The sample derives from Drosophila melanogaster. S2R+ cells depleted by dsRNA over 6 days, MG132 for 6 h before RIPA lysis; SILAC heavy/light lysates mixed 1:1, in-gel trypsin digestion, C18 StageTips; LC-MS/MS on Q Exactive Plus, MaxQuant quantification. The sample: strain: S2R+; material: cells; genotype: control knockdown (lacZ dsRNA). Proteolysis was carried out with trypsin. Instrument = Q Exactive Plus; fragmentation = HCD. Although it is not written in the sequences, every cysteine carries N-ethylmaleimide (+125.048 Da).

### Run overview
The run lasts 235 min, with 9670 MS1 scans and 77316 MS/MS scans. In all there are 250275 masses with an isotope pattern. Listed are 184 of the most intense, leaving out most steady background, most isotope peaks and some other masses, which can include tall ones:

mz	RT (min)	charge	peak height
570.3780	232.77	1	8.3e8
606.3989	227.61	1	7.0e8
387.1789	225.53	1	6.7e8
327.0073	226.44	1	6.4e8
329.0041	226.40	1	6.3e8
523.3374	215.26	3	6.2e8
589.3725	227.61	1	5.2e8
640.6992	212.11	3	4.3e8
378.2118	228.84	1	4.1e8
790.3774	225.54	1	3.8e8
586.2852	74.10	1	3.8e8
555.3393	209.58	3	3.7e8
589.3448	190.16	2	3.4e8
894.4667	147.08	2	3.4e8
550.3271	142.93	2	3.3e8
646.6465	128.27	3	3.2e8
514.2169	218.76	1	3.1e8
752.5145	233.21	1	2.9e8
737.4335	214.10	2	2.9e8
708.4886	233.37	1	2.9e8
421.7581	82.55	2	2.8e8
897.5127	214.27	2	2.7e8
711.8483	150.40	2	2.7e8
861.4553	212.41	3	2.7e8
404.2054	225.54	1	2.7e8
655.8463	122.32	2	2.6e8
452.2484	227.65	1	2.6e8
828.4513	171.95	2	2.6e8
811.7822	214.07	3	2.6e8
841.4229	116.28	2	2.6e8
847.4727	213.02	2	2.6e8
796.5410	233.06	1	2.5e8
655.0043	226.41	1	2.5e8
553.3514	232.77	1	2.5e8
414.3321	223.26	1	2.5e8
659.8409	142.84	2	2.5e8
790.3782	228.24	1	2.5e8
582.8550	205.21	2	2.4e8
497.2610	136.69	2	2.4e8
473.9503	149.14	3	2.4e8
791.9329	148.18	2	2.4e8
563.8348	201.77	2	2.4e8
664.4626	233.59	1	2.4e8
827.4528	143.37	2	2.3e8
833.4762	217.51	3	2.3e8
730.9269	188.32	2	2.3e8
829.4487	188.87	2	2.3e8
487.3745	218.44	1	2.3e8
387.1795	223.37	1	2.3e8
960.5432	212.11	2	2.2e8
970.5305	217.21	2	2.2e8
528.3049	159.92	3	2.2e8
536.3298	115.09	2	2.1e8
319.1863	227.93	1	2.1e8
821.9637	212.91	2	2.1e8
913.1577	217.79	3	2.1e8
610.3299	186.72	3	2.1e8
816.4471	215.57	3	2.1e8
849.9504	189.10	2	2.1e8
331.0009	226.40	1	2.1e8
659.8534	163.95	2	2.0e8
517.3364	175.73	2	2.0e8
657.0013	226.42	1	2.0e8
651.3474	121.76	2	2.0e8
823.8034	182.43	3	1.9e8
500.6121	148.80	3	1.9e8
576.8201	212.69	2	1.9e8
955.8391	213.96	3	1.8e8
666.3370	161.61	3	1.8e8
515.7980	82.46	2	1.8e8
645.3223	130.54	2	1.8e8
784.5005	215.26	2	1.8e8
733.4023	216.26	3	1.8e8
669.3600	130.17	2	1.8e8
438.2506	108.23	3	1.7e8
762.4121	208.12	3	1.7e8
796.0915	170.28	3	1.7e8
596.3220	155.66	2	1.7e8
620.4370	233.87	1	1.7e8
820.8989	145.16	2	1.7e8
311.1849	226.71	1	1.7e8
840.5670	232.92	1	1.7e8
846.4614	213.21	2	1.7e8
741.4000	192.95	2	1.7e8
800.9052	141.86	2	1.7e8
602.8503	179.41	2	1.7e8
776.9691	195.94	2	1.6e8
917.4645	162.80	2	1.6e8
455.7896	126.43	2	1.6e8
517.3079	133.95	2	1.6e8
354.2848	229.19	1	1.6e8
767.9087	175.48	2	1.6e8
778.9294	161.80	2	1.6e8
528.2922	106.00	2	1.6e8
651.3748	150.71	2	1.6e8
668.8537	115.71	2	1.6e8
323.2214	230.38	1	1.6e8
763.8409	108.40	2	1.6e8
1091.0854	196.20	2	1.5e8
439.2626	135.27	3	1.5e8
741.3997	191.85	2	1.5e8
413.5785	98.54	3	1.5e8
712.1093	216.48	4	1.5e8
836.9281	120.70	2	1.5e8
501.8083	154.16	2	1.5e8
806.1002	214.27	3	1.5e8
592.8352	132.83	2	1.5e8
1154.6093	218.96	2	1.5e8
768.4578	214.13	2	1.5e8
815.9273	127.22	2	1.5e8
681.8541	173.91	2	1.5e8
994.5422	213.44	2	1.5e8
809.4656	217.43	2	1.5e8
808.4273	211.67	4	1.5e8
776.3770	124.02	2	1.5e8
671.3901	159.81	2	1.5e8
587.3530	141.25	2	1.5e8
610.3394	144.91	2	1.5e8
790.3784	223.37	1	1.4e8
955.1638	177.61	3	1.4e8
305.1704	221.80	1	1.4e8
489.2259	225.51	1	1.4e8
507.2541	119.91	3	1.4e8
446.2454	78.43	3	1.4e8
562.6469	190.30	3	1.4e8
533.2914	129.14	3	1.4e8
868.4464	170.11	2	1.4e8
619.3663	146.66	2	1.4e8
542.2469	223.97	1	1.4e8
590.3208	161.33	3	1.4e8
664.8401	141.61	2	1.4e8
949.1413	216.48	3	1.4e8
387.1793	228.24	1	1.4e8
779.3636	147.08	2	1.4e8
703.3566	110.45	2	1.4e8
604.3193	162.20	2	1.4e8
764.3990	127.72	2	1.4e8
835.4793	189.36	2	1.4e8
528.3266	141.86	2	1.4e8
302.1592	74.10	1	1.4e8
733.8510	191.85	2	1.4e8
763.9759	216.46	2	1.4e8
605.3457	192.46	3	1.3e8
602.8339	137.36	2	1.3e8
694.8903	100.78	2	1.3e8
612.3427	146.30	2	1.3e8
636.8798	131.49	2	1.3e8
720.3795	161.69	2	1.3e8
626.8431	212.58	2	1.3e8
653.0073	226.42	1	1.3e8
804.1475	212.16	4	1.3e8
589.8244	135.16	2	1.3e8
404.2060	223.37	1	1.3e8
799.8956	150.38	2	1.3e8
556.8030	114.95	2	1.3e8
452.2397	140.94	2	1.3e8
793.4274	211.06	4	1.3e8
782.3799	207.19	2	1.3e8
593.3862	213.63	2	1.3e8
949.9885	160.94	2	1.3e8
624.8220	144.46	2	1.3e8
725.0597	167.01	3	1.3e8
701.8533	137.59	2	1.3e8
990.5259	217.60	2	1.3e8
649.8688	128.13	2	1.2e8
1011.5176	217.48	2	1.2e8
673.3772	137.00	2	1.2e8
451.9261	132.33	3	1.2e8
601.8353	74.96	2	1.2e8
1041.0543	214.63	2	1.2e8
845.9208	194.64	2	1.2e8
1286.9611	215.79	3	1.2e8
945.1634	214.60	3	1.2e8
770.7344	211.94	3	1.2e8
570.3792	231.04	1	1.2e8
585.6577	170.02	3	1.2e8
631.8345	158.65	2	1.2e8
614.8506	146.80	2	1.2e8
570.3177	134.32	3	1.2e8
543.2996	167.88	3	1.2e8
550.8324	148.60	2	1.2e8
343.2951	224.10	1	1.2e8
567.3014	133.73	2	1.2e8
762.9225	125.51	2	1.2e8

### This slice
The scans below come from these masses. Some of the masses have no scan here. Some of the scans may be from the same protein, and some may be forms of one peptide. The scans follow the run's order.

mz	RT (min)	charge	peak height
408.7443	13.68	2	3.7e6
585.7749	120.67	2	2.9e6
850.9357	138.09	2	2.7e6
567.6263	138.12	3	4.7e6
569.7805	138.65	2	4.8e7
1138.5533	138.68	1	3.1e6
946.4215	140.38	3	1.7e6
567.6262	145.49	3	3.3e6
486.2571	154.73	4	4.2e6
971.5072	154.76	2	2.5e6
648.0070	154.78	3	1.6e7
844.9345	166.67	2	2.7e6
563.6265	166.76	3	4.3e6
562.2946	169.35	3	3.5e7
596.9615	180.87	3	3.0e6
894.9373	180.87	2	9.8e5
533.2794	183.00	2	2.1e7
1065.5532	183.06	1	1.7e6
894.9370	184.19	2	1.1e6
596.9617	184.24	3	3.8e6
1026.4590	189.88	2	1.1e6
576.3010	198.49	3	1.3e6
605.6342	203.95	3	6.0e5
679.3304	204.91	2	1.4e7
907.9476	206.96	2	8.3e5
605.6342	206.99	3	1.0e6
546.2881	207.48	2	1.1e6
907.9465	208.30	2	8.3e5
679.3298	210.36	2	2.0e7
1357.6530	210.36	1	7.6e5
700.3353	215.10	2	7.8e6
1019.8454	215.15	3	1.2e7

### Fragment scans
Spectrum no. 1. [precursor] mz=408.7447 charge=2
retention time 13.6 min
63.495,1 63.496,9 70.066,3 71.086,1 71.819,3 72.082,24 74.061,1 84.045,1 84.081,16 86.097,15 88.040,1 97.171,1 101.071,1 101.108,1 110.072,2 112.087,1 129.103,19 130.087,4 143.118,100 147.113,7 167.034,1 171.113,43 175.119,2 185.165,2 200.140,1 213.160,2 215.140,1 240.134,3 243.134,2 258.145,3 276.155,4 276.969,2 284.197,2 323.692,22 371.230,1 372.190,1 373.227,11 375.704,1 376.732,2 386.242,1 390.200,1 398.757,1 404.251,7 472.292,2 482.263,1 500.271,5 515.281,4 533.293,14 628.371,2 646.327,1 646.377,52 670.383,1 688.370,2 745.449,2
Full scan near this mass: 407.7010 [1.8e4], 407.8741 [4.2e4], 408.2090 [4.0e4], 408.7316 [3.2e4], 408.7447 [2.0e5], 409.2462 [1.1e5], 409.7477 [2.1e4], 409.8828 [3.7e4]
Proposed peptide: AVLEKEK
Match confidence: 99%
From: Bifunctional glutamate/proline--tRNA ligase (GluProRS, P28668)
Peak identities:
Imm-V	72.082
Imm-E-H2O	84.045
Imm-K-NH3	84.081
Imm-L/I	86.097
Imm-K	101.108
y1-H2O	129.103
y1-NH3	130.087
a2	143.118
y1	147.113
b2	171.113
int VL-CO	185.165
int VL	213.160
int LE-CO	215.140
int LE	243.134
y2-H2O	258.145
y2	276.155
b3	284.197
y5^2	323.692
int LEK	371.230
y6^2	373.227
y3-H2O	386.242
y3	404.251
int LEKE	500.271
y4-H2O	515.281
y4	533.293
y5-H2O	628.371
y5	646.377
b6	670.383
y6	745.449

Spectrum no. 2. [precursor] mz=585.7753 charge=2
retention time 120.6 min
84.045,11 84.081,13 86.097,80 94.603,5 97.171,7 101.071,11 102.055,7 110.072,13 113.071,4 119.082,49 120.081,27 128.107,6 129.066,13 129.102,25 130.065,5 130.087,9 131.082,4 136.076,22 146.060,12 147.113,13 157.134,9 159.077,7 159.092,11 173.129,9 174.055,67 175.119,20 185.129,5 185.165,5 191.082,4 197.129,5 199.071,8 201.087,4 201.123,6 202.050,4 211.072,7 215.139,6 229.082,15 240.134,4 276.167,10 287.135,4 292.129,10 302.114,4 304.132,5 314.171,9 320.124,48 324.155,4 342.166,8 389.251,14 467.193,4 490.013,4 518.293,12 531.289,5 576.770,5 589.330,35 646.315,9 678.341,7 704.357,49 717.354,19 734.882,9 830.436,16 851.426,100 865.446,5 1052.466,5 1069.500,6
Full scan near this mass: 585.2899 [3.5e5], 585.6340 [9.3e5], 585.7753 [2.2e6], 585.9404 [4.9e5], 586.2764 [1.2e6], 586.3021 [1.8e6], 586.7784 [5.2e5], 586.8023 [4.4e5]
Proposed peptide: TW(+31.99)FDAEITR
Match confidence: 90%
From: Bifunctional glutamate/proline--tRNA ligase (GluProRS, P28668)
Peak identities:
Imm-E-H2O	84.045
Imm-L/I	86.097
Imm-E	102.055
Imm-F	120.081
Imm-W	159.092
y1	175.119
int IT-H2O	197.129
int AE	201.087
int IT	215.139
y2	276.167
a2	292.129
b2-H2O	302.114
int AEI	314.171
b2	320.124
y3	389.251
b3	467.193
y4	518.293
prec-H2O^2	576.770
y5	589.330
y6	704.357
y7	851.426
y8-NH3	1052.466
y8	1069.500

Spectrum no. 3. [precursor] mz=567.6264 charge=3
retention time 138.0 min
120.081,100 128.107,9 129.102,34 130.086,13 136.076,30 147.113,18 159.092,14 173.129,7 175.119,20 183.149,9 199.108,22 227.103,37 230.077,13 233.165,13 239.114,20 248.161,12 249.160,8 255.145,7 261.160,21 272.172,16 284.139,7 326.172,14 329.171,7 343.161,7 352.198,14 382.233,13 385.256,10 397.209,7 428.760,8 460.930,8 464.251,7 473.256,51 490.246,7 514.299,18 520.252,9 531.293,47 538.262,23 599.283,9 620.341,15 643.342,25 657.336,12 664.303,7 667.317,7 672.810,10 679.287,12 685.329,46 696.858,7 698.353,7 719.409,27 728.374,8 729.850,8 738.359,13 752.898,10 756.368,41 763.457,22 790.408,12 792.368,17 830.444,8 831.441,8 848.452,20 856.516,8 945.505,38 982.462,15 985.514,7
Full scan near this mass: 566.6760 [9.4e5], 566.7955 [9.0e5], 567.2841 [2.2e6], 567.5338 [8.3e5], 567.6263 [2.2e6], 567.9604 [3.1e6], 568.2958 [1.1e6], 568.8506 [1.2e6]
Proposed peptide: THIADFAPEVAW(+15.99)VTK
Match confidence: 70%
Runners-up: another sequence or form 30%
From: Bifunctional glutamate/proline--tRNA ligase (GluProRS, P28668), if the peptide is right
Peak identities:
Imm-F	120.081
y1-H2O	129.102
y1-NH3	130.086
y1	147.113
Imm-W	159.092
int PE-CO	199.108
int PE	227.103
b2	239.114
y2	248.161
int PEV	326.172
b3	352.198
int APEV	397.209
y8-H2O^2	464.251
y8^2	473.256
b5-H2O	520.252
y4-H2O	531.293
b5	538.262
int PEVAW(+15.99)	599.283
y5	620.341
a6	657.336
b6-H2O	667.317
b6	685.329
int PEVAW(+15.99)V	698.353
y6	719.409
a7	728.374
b7-H2O	738.359
b7	756.368
y7-H2O	830.444
y7	848.452
y8	945.505
b9	982.462

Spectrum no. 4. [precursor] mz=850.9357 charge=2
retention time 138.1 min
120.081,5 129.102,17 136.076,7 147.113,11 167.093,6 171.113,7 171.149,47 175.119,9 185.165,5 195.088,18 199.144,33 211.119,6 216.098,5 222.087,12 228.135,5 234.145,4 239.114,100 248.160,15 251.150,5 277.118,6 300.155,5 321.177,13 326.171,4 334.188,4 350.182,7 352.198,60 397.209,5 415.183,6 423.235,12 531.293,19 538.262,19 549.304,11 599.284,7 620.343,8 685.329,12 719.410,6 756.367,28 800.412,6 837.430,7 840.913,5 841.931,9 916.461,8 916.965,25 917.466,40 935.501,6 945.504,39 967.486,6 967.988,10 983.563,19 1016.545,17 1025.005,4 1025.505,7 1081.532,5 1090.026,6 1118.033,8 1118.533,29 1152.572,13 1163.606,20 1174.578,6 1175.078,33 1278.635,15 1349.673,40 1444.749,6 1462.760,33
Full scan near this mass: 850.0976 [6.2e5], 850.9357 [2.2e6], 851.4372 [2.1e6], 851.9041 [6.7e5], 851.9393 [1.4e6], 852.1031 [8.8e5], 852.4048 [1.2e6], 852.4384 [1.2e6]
Proposed peptide: THIADFAPEVAW(+15.99)VTK
Match confidence: 75%
Runners-up: another sequence or form 25%
From: Bifunctional glutamate/proline--tRNA ligase (GluProRS, P28668), if the peptide is right
Peak identities:
Imm-F	120.081
y1-H2O	129.102
y1	147.113
int VA	171.113
a2	211.119
b2	239.114
y2	248.160
int HI	251.150
int IAD	300.155
int PEV	326.171
b3-H2O	334.188
b3	352.198
int APEV	397.209
b4	423.235
y4-H2O	531.293
b5	538.262
y4	549.304
int PEVAW(+15.99)	599.284
y5	620.343
b6	685.329
y6	719.410
b7	756.367
y14^2	800.412
prec-H2O^2	841.931
y8	945.504
y9	1016.545
b10	1081.532
b11	1152.572
y10	1163.606
y11	1278.635
y12	1349.673
y13-H2O	1444.749
y13	1462.760

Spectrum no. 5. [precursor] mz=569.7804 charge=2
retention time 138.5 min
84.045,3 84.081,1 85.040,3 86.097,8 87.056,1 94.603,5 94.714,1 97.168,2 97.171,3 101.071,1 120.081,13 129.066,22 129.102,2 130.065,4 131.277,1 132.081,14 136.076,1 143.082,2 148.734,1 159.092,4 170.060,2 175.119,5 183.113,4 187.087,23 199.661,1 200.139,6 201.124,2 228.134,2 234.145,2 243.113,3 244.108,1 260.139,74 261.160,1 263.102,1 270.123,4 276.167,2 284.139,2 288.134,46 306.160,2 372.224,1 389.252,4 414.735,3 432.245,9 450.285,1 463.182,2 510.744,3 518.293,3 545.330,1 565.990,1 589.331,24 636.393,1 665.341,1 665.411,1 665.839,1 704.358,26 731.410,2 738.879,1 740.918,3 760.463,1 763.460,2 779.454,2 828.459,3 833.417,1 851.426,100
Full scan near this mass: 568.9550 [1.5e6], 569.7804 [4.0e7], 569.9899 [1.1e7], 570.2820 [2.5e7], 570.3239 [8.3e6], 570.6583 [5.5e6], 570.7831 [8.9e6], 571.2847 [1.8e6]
Against scan 2, the neutral mass is about 31.99 Da lighter. Recurring here: that scan's y1, y2, y3, y4, y5, y6 and y7. Shifted by that mass: that scan's b2 to 288.134.
Proposed peptide: TWFDAEITR
Match confidence: 99%
From: Bifunctional glutamate/proline--tRNA ligase (GluProRS, P28668)
Peak identities:
Imm-E-H2O	84.045
Imm-L/I	86.097
Imm-F	120.081
Imm-W	159.092
y1	175.119
a2	260.139
int FD	263.102
b2-H2O	270.123
y2	276.167
b2	288.134
y3-NH3	372.224
y3	389.252
int FDAE	463.182
y8-NH3^2	510.744
y4	518.293
y5	589.331
y6	704.358
y7-H2O	833.417
y7	851.426
Further peaks fit a co-eluting peptide: NLLRPANTPWLPTSK, charge 3, m/z 569.99; its peaks: b2 228.134, y2 234.145, y4 432.245, y5 545.330, b6 665.411, y6 731.410, b7 779.454, y7 828.459

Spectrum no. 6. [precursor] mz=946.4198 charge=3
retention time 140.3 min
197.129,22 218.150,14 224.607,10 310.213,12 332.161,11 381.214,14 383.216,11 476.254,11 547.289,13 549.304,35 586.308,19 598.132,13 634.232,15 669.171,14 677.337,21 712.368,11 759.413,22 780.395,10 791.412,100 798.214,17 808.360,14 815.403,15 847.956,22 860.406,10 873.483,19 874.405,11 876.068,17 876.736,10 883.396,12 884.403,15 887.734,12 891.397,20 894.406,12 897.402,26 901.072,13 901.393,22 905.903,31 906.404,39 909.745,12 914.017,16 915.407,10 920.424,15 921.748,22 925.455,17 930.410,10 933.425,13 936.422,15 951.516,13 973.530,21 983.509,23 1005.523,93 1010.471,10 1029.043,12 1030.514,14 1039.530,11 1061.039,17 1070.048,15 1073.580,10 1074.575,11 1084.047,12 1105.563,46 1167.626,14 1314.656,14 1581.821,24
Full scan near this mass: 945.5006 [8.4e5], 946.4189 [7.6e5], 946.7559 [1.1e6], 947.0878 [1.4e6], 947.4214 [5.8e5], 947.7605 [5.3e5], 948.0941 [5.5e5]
Proposed peptide: SGDSDLAEPIAVRPTSETVM(+15.99)YPAYAK plus an iron(III) ion in place of three protons (+52.911 Da), site not determined
Match confidence: 40%
Runners-up: another sequence or form 60%
From: Bifunctional glutamate/proline--tRNA ligase (GluProRS, P28668), if the peptide is right
Peak identities:
y2	218.150
int YPA	332.161
y3	381.214
y5	549.304
y6	712.368
y14^2	815.403
y18-CH4SO^2	973.530
y18^2	1005.523
y19-H2O^2	1061.039
y19^2	1070.048
y20^2	1105.563

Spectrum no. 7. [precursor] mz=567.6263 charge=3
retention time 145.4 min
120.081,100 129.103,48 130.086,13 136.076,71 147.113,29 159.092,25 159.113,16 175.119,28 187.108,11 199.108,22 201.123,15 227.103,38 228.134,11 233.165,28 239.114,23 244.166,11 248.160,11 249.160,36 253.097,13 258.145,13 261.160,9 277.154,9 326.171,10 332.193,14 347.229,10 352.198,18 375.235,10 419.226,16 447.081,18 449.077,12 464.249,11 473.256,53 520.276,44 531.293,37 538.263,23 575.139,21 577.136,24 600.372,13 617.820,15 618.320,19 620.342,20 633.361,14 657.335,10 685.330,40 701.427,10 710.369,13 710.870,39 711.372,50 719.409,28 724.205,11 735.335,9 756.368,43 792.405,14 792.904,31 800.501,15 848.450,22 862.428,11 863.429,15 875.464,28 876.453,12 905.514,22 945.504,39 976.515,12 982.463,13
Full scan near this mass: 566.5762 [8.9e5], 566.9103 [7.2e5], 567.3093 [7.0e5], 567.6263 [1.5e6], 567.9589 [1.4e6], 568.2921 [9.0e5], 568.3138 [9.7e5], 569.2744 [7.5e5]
Proposed peptide: THIADFAPEVAW(+15.99)VTK
Match confidence: 75%
Runners-up: another sequence or form 25%
From: Bifunctional glutamate/proline--tRNA ligase (GluProRS, P28668), if the peptide is right
Peak identities:
Imm-F	120.081
y1-H2O	129.103
y1-NH3	130.086
y1	147.113
Imm-W	159.092
b2	239.114
y2	248.160
int PEV	326.171
y3	347.229
b3	352.198
y8-H2O^2	464.249
y8^2	473.256
y4-H2O	531.293
b5	538.263
y5	620.342
a6	657.335
b6	685.330
y6	719.409
b7	756.368
y7	848.450
y8	945.504
b9	982.463

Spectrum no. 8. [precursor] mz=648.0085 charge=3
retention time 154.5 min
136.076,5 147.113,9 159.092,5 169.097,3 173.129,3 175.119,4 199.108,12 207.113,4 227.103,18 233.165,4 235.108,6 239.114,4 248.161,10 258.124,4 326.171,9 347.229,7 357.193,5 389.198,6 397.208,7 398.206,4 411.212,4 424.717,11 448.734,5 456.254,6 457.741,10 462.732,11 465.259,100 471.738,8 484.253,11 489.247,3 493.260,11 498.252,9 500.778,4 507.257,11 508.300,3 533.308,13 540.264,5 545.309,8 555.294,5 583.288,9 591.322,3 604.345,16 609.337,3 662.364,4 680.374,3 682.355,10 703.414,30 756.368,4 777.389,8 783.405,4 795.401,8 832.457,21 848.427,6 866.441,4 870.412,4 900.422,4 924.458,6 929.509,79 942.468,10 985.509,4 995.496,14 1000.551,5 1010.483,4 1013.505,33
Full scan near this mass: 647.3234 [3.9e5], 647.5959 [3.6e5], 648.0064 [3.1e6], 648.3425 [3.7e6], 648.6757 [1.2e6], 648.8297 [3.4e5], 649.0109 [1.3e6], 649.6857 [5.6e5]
Proposed peptide: EKTHIADFAPEVAWVTK
Match confidence: 99%
From: Bifunctional glutamate/proline--tRNA ligase (GluProRS, P28668)
Peak identities:
y1	147.113
Imm-W	159.092
int AP	169.097
int PE-CO	199.108
int PE	227.103
int TH	239.114
y2	248.161
int AW	258.124
int PEV	326.171
y3	347.229
int VAW	357.193
b7-H2O^2	389.198
int APEV	397.208
b7^2	398.206
y8-H2O^2	456.254
b8-H2O^2	462.732
y8^2	465.259
b8^2	471.738
b9-H2O^2	498.252
y9^2	500.778
b9^2	507.257
y4	533.308
int PEVAW	583.288
b5-H2O	591.322
y5	604.345
b5	609.337
b6-H2O	662.364
b6	680.374
int PEVAWV	682.355
y6	703.414
b7-H2O	777.389
y14-H2O^2	783.405
b7	795.401
y7	832.457
b8-H2O	924.458
y8	929.509
b8	942.468
a9	985.509
b9-H2O	995.496
y9	1000.551
b9	1013.505

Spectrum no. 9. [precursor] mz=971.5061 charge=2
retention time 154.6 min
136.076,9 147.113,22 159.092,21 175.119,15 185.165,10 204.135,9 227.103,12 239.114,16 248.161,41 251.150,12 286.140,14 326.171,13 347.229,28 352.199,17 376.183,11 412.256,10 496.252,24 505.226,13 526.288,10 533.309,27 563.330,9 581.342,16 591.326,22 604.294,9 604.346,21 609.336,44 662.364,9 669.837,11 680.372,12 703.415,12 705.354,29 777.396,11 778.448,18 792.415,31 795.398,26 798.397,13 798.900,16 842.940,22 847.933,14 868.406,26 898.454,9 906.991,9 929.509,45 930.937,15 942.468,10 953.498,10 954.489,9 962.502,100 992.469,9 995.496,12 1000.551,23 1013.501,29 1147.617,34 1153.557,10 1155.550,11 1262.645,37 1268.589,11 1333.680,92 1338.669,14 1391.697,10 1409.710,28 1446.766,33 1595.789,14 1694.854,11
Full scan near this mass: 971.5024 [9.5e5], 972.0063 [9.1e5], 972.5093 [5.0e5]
The same neutral mass as scan 8, in a different charge state and at about the same time. Shared peaks include that scan's y1, y2, y3, y4, y5, y6, y8 and y9.
Proposed peptide: EKTHIADFAPEVAWVTK
Match confidence: 99%
From: Bifunctional glutamate/proline--tRNA ligase (GluProRS, P28668)
Peak identities:
y1	147.113
Imm-W	159.092
int PE	227.103
int TH	239.114
y2	248.161
int HI	251.150
int PEV	326.171
y3	347.229
int THI	352.199
b4	496.252
y4	533.309
a5	581.342
b5-H2O	591.326
y5	604.346
b5	609.336
b6-H2O	662.364
b12^2	669.837
b6	680.372
y6	703.415
b13^2	705.354
b7-H2O	777.396
y14^2	792.415
b7	795.398
b14^2	798.397
b14^2 iso1	798.900
y15^2	842.940
b15^2	847.933
b16^2	898.454
y16^2	906.991
y8	929.509
b8	942.468
prec-H2O^2	962.502
b9-H2O	995.496
y9	1000.551
b9	1013.501
y10	1147.617
y11	1262.645
y12	1333.680
b12	1338.669
b13-H2O	1391.697
b13	1409.710
y13	1446.766
b14	1595.789
b15	1694.854

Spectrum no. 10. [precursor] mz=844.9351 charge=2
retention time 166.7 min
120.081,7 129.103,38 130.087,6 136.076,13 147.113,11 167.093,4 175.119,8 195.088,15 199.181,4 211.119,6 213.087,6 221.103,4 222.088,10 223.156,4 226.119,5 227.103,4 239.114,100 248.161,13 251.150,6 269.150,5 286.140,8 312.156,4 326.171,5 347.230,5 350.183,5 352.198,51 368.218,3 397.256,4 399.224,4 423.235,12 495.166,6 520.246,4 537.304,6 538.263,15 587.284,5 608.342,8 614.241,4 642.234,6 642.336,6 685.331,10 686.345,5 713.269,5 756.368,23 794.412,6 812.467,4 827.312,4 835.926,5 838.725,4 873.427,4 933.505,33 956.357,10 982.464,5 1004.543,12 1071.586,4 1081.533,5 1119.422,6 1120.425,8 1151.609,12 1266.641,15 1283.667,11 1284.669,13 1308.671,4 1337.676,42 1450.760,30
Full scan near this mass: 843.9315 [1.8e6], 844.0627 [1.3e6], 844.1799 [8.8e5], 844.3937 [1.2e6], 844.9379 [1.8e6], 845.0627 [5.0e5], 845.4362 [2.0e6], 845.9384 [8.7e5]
Compared with scan 9, the neutral mass is about 253.14 Da lighter. The peaks in common include scan 9's y1, y2 and y3.
Proposed peptide: THIADFAPEVAW(+3.99)VTK
Match confidence: 90%
From: Bifunctional glutamate/proline--tRNA ligase (GluProRS, P28668)
Peak identities:
Imm-F	120.081
y1-H2O	129.103
y1-NH3	130.087
y1	147.113
a2	211.119
b2-H2O	221.103
int HI-CO	223.156
int PE	227.103
b2	239.114
y2	248.161
int HI	251.150
int PEV	326.171
y3	347.230
b3	352.198
b4	423.235
y4	537.304
b5	538.263
int PEVAW(+3.99)	587.284
y5	608.342
b6	685.331
b7	756.368
y14^2	794.412
prec-H2O^2	835.926
y8	933.505
b9	982.464
y9	1004.543
b10	1081.533
y10	1151.609
y11	1266.641
y12	1337.676
y13	1450.760

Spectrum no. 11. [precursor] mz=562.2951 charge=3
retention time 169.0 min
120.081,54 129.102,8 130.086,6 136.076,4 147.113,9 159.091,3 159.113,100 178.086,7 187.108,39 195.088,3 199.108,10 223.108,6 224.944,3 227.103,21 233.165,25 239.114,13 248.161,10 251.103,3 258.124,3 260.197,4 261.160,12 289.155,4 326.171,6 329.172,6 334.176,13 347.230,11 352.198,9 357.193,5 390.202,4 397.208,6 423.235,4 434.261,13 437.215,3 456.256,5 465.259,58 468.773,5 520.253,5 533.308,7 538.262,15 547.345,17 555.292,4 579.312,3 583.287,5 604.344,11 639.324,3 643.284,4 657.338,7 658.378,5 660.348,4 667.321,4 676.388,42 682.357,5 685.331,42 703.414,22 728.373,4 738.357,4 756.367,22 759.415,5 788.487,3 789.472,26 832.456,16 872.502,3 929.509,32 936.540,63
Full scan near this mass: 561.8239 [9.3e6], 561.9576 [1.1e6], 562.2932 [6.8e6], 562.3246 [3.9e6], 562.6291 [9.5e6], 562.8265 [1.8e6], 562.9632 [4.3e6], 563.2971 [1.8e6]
Against scan 10, the neutral mass is about 3.99 Da lighter. The peaks in common include scan 10's b3, b4, b5, b6, b7, y1, y2 and y3. Moved by the same mass: that scan's y4 to 533.308, y5 to 604.344, y8 to 929.509.
Proposed peptide: THIADFAPEVAWVTK
Match confidence: 99%
From: Bifunctional glutamate/proline--tRNA ligase (GluProRS, P28668)
Peak identities:
Imm-F	120.081
y1-H2O	129.102
y1-NH3	130.086
y1	147.113
Imm-W	159.091
int PE-CO	199.108
int PE	227.103
b2	239.114
y2	248.161
int AW	258.124
int PEV	326.171
y3	347.230
b3	352.198
int VAW	357.193
int APEV	397.208
b4	423.235
int HIAD	437.215
y8-H2O^2	456.256
y8^2	465.259
b5-H2O	520.253
y4	533.308
b5	538.262
int PEVAW	583.287
y5	604.344
a6	657.338
b6-H2O	667.321
int PEVAWV	682.357
b6	685.331
y6	703.414
a7	728.373
b7-H2O	738.357
b7	756.367
y7	832.456
y8	929.509
Further peaks fit a co-eluting peptide: SVFLELSSLK, charge 2, m/z 561.82; its peaks: b2 187.108, y2 260.197, b3 334.176, y4 434.261, y5 547.345, y6 676.388, y7 789.472, y8 936.540

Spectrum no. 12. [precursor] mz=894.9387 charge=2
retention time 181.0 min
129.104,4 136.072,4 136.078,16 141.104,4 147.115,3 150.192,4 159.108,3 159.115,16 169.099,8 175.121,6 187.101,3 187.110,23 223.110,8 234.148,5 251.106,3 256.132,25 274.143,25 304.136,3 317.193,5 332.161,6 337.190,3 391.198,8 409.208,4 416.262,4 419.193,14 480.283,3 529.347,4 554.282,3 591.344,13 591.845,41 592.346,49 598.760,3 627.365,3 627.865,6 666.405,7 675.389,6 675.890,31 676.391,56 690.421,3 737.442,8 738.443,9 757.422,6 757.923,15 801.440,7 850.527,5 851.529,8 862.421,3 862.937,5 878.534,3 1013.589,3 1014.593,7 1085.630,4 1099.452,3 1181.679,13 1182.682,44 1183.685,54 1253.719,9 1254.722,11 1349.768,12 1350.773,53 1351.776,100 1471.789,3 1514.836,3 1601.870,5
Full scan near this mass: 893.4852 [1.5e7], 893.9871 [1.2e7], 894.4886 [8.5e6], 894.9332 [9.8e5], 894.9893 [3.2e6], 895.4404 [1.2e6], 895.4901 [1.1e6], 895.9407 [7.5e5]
Proposed peptide: M(+15.99)GVKECYFPIFVSK
Match confidence: 90%
From: Bifunctional glutamate/proline--tRNA ligase (GluProRS, P28668)
Peak identities:
y1-H2O	129.104
Imm-Y	136.078
y1	147.115
y2	234.148
b3	304.136
y4	480.283
b9^2	598.760
y6	690.421
prec-CH4SO^2	862.937
b8	1099.452
Further peaks fit a co-eluting peptide: SVSYPAPAYLAHLVAAR, charge 2, m/z 893.48; its peaks: y1 175.121, b2 187.110, b3 274.143, y3 317.193, y4 416.262, y5 529.347, y6 666.405, y7 737.442, y8 850.527, y9 1013.589, y11 1181.679, y13 1349.768

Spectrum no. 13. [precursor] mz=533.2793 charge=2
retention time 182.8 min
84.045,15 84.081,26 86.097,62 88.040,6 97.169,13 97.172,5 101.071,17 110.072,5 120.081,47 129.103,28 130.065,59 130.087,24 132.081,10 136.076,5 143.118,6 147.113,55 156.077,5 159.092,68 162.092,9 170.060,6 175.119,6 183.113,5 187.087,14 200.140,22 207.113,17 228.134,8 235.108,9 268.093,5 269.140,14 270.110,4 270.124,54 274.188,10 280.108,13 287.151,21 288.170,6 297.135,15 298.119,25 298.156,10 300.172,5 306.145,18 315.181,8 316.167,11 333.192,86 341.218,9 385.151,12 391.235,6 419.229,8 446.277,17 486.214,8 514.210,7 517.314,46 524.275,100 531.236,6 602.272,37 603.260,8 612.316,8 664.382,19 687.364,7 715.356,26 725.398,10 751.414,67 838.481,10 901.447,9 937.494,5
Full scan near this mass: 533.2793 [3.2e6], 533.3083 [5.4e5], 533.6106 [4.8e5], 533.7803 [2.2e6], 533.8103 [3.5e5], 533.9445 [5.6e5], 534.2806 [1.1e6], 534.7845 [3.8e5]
Proposed peptide: QWSFAIWK
Match confidence: 99%
From: Bifunctional glutamate/proline--tRNA ligase (GluProRS, P28668)
Peak identities:
Imm-Q-NH3	84.045
Imm-K-NH3	84.081
Imm-L/I	86.097
a1	101.071
Imm-F	120.081
y1-H2O	129.103
y1-NH3	130.087
y1	147.113
Imm-W	159.092
int SF-CO	207.113
int SF	235.108
a2	287.151
b2-H2O	297.135
b2-NH3	298.119
int IW	300.172
int SFA	306.145
y2-H2O	315.181
y2-NH3	316.167
y2	333.192
b3-NH3	385.151
int SFAI	419.229
y3	446.277
y4	517.314
prec-H2O^2	524.275
b4-H2O	531.236
b5-H2O	602.272
b5-NH3	603.260
y5	664.382
b6-H2O	715.356
y6	751.414
y7	937.494

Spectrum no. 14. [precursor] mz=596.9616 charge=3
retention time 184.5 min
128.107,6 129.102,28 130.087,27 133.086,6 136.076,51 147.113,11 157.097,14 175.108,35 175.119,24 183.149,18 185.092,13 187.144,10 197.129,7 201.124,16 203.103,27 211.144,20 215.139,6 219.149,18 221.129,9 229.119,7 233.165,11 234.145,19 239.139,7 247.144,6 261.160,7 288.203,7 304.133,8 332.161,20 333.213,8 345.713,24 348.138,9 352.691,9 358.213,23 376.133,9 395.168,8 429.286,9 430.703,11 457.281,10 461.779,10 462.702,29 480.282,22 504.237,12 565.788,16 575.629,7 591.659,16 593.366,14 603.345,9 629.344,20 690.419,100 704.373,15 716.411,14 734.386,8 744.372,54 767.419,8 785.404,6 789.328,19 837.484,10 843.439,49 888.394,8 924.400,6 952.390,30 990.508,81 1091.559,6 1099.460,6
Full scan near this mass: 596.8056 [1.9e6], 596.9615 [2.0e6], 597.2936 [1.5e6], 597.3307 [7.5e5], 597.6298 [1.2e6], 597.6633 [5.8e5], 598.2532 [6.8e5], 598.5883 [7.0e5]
Same neutral mass as scan 12, at another charge, but 4 min later. Recurring here: that scan's b3, b8, y1, y2, y4 and y6.
Proposed peptide: M(+15.99)GVKECYFPIFVSK
Match confidence: 99%
From: Bifunctional glutamate/proline--tRNA ligase (GluProRS, P28668)
Peak identities:
y1-H2O	129.102
y1-NH3	130.087
Imm-Y	136.076
y1	147.113
y2	234.145
b3	304.133
y3	333.213
y6^2	345.713
int FPI	358.213
b6^2	395.168
int PIFV	457.281
y4	480.282
prec-CH4SO^3	575.629
y5	593.366
y6	690.419
b6	789.328
y7	837.484
b7-CH4SO	888.394
a7	924.400
b7	952.390
b8	1099.460
Further peaks fit a co-eluting peptide: TTFVDCLIR, charge 2, m/z 596.81; its peaks: y1 175.119, b2 203.103, y2 288.203, y4 629.344, y5 744.372, y6 843.439, y7 990.508, y8 1091.559

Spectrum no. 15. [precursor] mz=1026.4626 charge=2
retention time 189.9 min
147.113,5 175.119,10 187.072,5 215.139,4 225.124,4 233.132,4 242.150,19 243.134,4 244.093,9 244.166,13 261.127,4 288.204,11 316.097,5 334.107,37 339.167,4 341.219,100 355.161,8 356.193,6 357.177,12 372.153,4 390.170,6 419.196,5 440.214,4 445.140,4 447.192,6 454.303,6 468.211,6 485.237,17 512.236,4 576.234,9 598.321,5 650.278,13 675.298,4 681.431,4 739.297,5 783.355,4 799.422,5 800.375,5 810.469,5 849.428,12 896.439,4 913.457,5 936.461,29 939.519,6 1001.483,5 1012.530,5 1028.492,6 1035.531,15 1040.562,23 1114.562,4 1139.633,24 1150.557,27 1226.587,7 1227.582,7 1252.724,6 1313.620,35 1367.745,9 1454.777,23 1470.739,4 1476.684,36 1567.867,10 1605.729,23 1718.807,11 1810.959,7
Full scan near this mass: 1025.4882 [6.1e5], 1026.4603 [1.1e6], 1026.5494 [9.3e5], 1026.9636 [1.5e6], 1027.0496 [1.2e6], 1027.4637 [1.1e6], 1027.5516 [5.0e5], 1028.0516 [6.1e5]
Proposed peptide: GEM(+15.99)IEYYDVSGCYILR
Match confidence: 99%
From: Bifunctional glutamate/proline--tRNA ligase (GluProRS, P28668)
Peak identities:
y1	175.119
b2	187.072
y2	288.204
b3-H2O	316.097
b3	334.107
int EM(+15.99)I	390.170
a4	419.196
b4	447.192
b5-CH4SO	512.236
b5	576.234
b6-CH4SO	675.298
b6	739.297
y6	849.428
y7	936.461
y8	1035.531
y9	1150.557
y10	1313.620
y11	1476.684
y12	1605.729
y13	1718.807
Further peaks fit a co-eluting peptide: IQNELSDIVTEEVQIPPK, charge 2, m/z 1026.55; its peaks: y1 147.113, b2 242.150, y2 244.166, y3 341.219, b3 356.193, y4 454.303, b4 485.237, b5 598.321, y6 681.431, b7 800.375, y7 810.469, b8 913.457, y8 939.519, b9 1012.530, y9 1040.562, y10 1139.633, y11 1252.724, y12 1367.745, y13 1454.777, b13 1470.739, y14 1567.867

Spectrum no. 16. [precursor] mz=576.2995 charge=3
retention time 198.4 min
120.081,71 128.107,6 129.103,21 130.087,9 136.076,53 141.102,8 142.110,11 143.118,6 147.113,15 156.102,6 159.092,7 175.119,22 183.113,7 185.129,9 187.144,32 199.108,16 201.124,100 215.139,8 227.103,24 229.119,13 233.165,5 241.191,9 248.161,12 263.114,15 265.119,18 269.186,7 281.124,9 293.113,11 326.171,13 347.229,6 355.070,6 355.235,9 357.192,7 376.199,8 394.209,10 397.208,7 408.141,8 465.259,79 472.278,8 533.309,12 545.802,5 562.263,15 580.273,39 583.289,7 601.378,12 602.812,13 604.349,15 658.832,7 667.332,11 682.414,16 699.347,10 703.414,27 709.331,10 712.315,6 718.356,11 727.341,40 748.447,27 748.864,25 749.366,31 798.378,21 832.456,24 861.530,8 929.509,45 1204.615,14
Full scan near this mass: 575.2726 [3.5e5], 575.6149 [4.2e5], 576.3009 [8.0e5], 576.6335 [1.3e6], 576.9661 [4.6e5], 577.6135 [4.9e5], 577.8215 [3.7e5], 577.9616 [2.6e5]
Relative to scan 11, the neutral mass is about 42.01 Da heavier. Shared peaks include that scan's y2, y3, y4, y5, y6, y7, y8 and y8^2. Shifted by that mass: that scan's b2 to 281.124, b3 to 394.209, b5 to 580.273, b6 to 727.341, b7 to 798.378.
Proposed peptide: (+42.01)-THIADFAPEVAWVTK
Match confidence: 90%
From: Bifunctional glutamate/proline--tRNA ligase (GluProRS, P28668)
Peak identities:
Imm-F	120.081
y1-H2O	129.103
y1-NH3	130.087
y1	147.113
Imm-W	159.092
int VT-H2O	183.113
int IA	185.129
int PE-CO	199.108
int VT	201.124
int PE	227.103
int EV	229.119
y2	248.161
b2-H2O	263.114
b2	281.124
int PEV	326.171
y3	347.229
int VAW	357.192
b3-H2O	376.199
b3	394.209
int APEV	397.208
y8^2	465.259
y4	533.309
b5-H2O	562.263
b5	580.273
int PEVAW	583.289
y5	604.349
y12-NH3^2	658.832
a6	699.347
y6	703.414
b6-H2O	709.331
b6	727.341
b7	798.378
y7	832.456
y8	929.509

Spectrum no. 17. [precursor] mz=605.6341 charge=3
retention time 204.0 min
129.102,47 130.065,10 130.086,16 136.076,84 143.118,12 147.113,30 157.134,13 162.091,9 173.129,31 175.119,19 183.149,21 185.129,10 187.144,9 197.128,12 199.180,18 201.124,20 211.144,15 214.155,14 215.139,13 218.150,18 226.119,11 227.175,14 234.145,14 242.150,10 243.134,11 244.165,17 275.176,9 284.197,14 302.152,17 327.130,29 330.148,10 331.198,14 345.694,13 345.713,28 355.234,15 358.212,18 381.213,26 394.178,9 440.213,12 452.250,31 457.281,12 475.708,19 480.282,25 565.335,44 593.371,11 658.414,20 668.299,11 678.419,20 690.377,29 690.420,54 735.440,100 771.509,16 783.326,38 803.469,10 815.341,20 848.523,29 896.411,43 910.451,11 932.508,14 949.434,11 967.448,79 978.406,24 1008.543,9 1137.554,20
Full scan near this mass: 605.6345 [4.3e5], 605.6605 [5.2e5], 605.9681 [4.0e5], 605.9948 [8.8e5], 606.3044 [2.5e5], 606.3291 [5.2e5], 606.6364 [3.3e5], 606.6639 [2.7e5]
Compared with scan 14, the neutral mass is about 26.02 Da heavier. Recurring here: scan 14's y1, y2, y4, y5, y6 and y6^2. Shifted by that mass: scan 14's b3 to 330.148, b6 to 815.341, b7 to 978.406.
Proposed peptide: (+26.02)-M(+15.99)GVKECYFPIFVSK
Match confidence: 85%
Runners-up: another sequence or form 15%
From: Bifunctional glutamate/proline--tRNA ligase (GluProRS, P28668)
Peak identities:
y1-H2O	129.102
y1-NH3	130.086
Imm-Y	136.076
y1	147.113
y2	234.145
a3	302.152
b3	330.148
y6^2	345.713
int FPI	358.212
int PIFV	457.281
y4	480.282
y5	593.371
y6	690.420
b6	815.341
b7	978.406

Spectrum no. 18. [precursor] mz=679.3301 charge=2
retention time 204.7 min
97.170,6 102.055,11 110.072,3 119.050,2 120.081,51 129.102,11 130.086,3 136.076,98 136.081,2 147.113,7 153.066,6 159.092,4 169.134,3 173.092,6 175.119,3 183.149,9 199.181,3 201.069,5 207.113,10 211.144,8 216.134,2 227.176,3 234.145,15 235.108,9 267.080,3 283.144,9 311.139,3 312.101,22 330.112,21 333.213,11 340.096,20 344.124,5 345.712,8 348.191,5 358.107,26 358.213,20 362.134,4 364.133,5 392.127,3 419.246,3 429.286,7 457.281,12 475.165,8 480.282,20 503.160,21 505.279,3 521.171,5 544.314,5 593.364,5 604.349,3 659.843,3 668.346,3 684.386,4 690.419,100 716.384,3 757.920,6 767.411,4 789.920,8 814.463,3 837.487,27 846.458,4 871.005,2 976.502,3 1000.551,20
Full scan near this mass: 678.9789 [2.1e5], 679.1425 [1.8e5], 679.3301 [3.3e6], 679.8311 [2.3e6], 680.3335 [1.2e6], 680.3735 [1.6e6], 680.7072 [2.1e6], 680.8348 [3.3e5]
Against scan 12, this peptide measures about 431.22 Da lighter. Recurring here: that scan's y1, y2, y4 and y6.
Proposed peptide: ECYFPIFVSK
Match confidence: 99%
From: Bifunctional glutamate/proline--tRNA ligase (GluProRS, P28668)
Peak identities:
a1	102.055
Imm-F	120.081
y1-H2O	129.102
y1-NH3	130.086
Imm-Y	136.076
y1	147.113
int PI-CO	183.149
int PI	211.144
y2-H2O	216.134
y2	234.145
int YF-CO	283.144
int YF	311.139
a2	330.112
y3	333.213
b2-H2O	340.096
y6^2	345.712
b2	358.107
int FPI	358.213
int CY-CO	364.133
int CY	392.127
y7^2	419.246
int PIFV	457.281
y4	480.282
b3-H2O	503.160
int FPIF	505.279
b3	521.171
int PIFVS	544.314
y5	593.364
y6	690.419
y7	837.487
y8	1000.551

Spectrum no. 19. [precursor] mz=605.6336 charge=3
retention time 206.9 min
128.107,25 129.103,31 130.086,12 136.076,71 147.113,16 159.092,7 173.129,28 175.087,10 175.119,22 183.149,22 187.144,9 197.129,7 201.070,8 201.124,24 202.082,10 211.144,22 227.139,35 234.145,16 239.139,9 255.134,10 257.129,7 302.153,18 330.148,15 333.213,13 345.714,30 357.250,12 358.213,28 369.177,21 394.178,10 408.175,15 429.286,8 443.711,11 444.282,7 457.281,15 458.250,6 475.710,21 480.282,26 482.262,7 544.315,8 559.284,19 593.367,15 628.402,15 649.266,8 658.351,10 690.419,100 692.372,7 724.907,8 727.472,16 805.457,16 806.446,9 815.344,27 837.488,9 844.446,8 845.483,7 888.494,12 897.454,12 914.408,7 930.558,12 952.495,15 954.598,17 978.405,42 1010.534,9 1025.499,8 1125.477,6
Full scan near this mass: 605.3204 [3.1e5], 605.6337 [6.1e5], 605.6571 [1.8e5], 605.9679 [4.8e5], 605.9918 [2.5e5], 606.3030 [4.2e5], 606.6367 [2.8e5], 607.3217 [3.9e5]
Same precursor as scan 17, but 3 min later. Recurring here: that scan's b6, b7, y1, y2, y4, y5, y6 and y6^2.
Proposed peptide: (+26.02)-M(+15.99)GVKECYFPIFVSK
Match confidence: 85%
Runners-up: another sequence or form 15%
From: Bifunctional glutamate/proline--tRNA ligase (GluProRS, P28668)
Peak identities:
y1-H2O	129.103
y1-NH3	130.086
Imm-Y	136.076
y1	147.113
int PI-CO	183.149
int PI	211.144
y2	234.145
a3	302.153
b3	330.148
y3	333.213
y6^2	345.714
int FPI	358.213
b6^2	408.175
int PIFV	457.281
y4	480.282
int PIFVS	544.315
y5	593.367
int KECY	649.266
y6	690.419
b6	815.344
y7	837.488
b7-CH4SO	914.408
b7	978.405
b8	1125.477

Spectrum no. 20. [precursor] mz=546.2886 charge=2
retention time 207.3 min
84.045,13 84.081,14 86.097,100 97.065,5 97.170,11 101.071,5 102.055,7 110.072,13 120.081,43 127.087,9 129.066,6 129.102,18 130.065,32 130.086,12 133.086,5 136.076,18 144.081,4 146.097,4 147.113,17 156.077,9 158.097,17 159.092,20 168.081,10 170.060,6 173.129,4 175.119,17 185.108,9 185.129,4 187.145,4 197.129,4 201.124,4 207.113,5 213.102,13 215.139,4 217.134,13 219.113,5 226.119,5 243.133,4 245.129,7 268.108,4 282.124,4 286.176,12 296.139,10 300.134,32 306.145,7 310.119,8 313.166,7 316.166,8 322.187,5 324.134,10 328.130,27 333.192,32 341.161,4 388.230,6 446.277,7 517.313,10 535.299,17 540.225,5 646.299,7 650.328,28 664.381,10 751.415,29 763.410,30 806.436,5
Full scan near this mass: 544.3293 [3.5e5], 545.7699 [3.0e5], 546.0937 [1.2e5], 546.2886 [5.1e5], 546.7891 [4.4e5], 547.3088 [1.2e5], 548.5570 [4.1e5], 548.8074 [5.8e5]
Relative to scan 13, this peptide measures about 26.02 Da heavier. Shared peaks include that scan's y1, y2, y3, y4, y5 and y6.
Proposed peptide: (+26.02)-QWSFAIWK
Match confidence: 80%
Runners-up: another sequence or form 20%
From: Bifunctional glutamate/proline--tRNA ligase (GluProRS, P28668), if the peptide is right
Peak identities:
Imm-Q-NH3	84.045
Imm-K-NH3	84.081
Imm-L/I	86.097
Imm-Q	101.071
Imm-F	120.081
a1	127.087
y1-H2O	129.102
y1-NH3	130.086
y1	147.113
Imm-W	159.092
int SFA	306.145
a2	313.166
y2-NH3	316.166
b2-NH3	324.134
y2	333.192
b2	341.161
y3	446.277
y4	517.313
b5	646.299
y5	664.381
y6	751.415

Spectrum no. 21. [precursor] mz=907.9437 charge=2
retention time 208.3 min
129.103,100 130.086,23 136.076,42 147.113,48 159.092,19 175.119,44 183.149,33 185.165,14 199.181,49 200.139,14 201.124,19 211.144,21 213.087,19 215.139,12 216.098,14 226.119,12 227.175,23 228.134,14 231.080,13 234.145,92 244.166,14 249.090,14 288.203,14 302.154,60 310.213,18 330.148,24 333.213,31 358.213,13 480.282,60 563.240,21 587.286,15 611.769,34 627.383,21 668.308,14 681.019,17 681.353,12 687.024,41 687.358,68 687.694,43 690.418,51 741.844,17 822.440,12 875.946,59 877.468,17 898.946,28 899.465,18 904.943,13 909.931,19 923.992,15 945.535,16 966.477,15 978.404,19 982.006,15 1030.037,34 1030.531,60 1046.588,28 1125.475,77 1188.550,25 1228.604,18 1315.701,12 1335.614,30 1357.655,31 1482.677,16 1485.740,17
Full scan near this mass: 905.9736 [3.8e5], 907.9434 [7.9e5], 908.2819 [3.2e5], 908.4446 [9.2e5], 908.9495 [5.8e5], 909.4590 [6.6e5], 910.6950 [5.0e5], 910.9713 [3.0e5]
Proposed peptide: (+42.01)-MGVKECYFPIFVSK
Match confidence: 35%
Runners-up: another sequence or form 65%
From: Bifunctional glutamate/proline--tRNA ligase (GluProRS, P28668), if the peptide is right
Peak identities:
y1-H2O	129.103
y1-NH3	130.086
Imm-Y	136.076
y1	147.113
int PI-CO	183.149
int PI	211.144
b2	231.080
y2	234.145
a3	302.154
b3	330.148
y3	333.213
int FPI	358.213
y4	480.282
b8^2	563.240
b5	587.286
b9^2	611.769
b10^2	668.308
y6	690.418
b11^2	741.844
prec-H2O^2	898.946
b7	978.404
b8	1125.475
y9	1228.604
b10	1335.614
y10	1357.655
b11	1482.677
y11	1485.740

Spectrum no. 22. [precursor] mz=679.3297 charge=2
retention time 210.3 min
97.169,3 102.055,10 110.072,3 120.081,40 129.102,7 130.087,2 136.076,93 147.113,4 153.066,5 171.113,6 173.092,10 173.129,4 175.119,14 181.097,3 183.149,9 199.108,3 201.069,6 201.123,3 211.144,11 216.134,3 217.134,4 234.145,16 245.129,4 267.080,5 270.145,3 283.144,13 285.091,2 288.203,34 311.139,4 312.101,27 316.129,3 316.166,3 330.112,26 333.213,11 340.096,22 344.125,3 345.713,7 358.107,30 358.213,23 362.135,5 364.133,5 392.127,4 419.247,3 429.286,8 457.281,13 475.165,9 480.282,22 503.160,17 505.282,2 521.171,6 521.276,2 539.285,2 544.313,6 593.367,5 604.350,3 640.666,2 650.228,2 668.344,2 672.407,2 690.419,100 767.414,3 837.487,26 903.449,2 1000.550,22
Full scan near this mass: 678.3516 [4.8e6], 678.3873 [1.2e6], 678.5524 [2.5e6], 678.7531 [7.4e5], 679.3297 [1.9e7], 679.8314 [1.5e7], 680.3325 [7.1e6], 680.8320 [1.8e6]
The same precursor as scan 18, but 6 min later. Recurring here: scan 18's y3, y4, y5, y6, y6^2, y7, y7^2 and y8.
Proposed peptide: ECYFPIFVSK
Match confidence: 99%
From: Bifunctional glutamate/proline--tRNA ligase (GluProRS, P28668)
Peak identities:
a1	102.055
Imm-F	120.081
y1-H2O	129.102
y1-NH3	130.087
Imm-Y	136.076
y1	147.113
int PI-CO	183.149
int PI	211.144
y2-H2O	216.134
int FP-CO	217.134
y2	234.145
int FP	245.129
int YF-CO	283.144
int YF	311.139
a2	330.112
y3	333.213
b2-H2O	340.096
y6^2	345.713
b2	358.107
int FPI	358.213
int CY-CO	364.133
int CY	392.127
y7^2	419.247
int PIFV	457.281
y4	480.282
b3-H2O	503.160
int FPIF	505.282
b3	521.171
int YFPI	521.276
int PIFVS	544.313
y5	593.367
b4-H2O	650.228
y6-H2O	672.407
y6	690.419
y7	837.487
y8	1000.550

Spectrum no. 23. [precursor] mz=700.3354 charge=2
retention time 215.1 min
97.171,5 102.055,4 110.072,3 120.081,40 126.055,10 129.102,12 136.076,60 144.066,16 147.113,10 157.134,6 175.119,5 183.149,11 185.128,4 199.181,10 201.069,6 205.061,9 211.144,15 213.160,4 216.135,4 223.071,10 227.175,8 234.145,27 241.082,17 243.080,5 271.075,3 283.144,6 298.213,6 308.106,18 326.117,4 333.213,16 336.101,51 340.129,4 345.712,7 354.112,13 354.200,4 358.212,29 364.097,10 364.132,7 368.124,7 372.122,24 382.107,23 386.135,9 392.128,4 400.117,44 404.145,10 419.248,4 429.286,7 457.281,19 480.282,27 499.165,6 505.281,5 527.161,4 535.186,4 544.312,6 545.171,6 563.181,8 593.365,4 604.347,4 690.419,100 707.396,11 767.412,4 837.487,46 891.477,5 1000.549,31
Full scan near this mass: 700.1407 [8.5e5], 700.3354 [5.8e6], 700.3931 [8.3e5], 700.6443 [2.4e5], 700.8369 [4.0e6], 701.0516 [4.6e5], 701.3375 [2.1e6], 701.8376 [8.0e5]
Compared with scan 18, this peptide measures about 42.01 Da heavier. The peaks in common include scan 18's y3, y4, y5, y6, y6^2, y7, y7^2 and y8. Shifted by that mass: that scan's b2 to 400.117, b3 to 563.181.
Proposed peptide: (+42.01)-ECYFPIFVSK
Match confidence: 85%
Runners-up: another sequence or form 15%
From: Bifunctional glutamate/proline--tRNA ligase (GluProRS, P28668)
Peak identities:
Imm-E	102.055
Imm-F	120.081
y1-H2O	129.102
Imm-Y	136.076
a1	144.066
y1	147.113
int PI-CO	183.149
int PI	211.144
y2-H2O	216.135
y2	234.145
y3	333.213
y6^2	345.712
int FPI	358.212
int CY-CO	364.132
a2	372.122
b2-H2O	382.107
int CY	392.128
b2	400.117
y7^2	419.248
int PIFV	457.281
y4	480.282
int FPIF	505.281
a3	535.186
int PIFVS	544.312
b3-H2O	545.171
b3	563.181
y5	593.365
y6	690.419
y7	837.487
y8	1000.549

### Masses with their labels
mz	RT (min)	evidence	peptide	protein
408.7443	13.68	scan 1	AVLEKEK	GluProRS
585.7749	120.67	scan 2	TW(+31.99)FDAEITR	GluProRS
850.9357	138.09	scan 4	THIADFAPEVAW(+15.99)VTK (uncertain)	GluProRS, if the peptide is right
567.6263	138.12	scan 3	THIADFAPEVAW(+15.99)VTK (uncertain)	GluProRS, if the peptide is right
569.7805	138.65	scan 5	TWFDAEITR	GluProRS
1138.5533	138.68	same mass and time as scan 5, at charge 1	TWFDAEITR	GluProRS
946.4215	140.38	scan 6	SGDSDLAEPIAVRPTSETVM(+15.99)YPAYAK, carrying an iron(III) ion in place of three protons (+52.911 Da) at an undetermined site (only a guess)	GluProRS, if the peptide is right
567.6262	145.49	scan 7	THIADFAPEVAW(+15.99)VTK (uncertain)	GluProRS, if the peptide is right
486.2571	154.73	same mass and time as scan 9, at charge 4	EKTHIADFAPEVAWVTK	GluProRS
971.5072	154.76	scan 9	EKTHIADFAPEVAWVTK	GluProRS
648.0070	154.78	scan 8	EKTHIADFAPEVAWVTK	GluProRS
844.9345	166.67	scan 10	THIADFAPEVAW(+3.99)VTK	GluProRS
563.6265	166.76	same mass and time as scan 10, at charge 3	THIADFAPEVAW(+3.99)VTK	GluProRS
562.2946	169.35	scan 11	THIADFAPEVAWVTK	GluProRS
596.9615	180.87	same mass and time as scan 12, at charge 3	M(+15.99)GVKECYFPIFVSK	GluProRS
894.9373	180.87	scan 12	M(+15.99)GVKECYFPIFVSK	GluProRS
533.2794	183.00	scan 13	QWSFAIWK	GluProRS
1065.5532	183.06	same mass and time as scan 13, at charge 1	QWSFAIWK	GluProRS
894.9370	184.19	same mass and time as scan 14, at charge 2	M(+15.99)GVKECYFPIFVSK	GluProRS
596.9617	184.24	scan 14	M(+15.99)GVKECYFPIFVSK	GluProRS
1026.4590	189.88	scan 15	GEM(+15.99)IEYYDVSGCYILR	GluProRS
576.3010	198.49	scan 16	(+42.01)-THIADFAPEVAWVTK	GluProRS
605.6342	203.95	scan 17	(+26.02)-M(+15.99)GVKECYFPIFVSK	GluProRS
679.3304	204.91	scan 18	ECYFPIFVSK	GluProRS
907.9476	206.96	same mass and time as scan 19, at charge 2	(+26.02)-M(+15.99)GVKECYFPIFVSK	GluProRS
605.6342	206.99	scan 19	(+26.02)-M(+15.99)GVKECYFPIFVSK	GluProRS
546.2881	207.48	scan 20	(+26.02)-QWSFAIWK (uncertain)	GluProRS, if the peptide is right
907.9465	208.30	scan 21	(+42.01)-MGVKECYFPIFVSK (only a guess)	GluProRS, if the peptide is right
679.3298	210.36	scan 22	ECYFPIFVSK	GluProRS
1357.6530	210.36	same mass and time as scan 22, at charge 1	ECYFPIFVSK	GluProRS
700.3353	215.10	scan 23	(+42.01)-ECYFPIFVSK	GluProRS
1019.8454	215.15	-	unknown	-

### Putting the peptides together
- Scans 1, 2, 5, 8, 9, 10, 11, 12, 13, 14, 15, 16, 17, 18, 19, 22 and 23: 8 peptides of Bifunctional glutamate/proline--tRNA ligase (GluProRS, P28668). These scans cover residues 1236-1259 and 1263-1307 of its 1714 residues. Scans 3, 4, 6, 7, 20 and 21 may belong here too.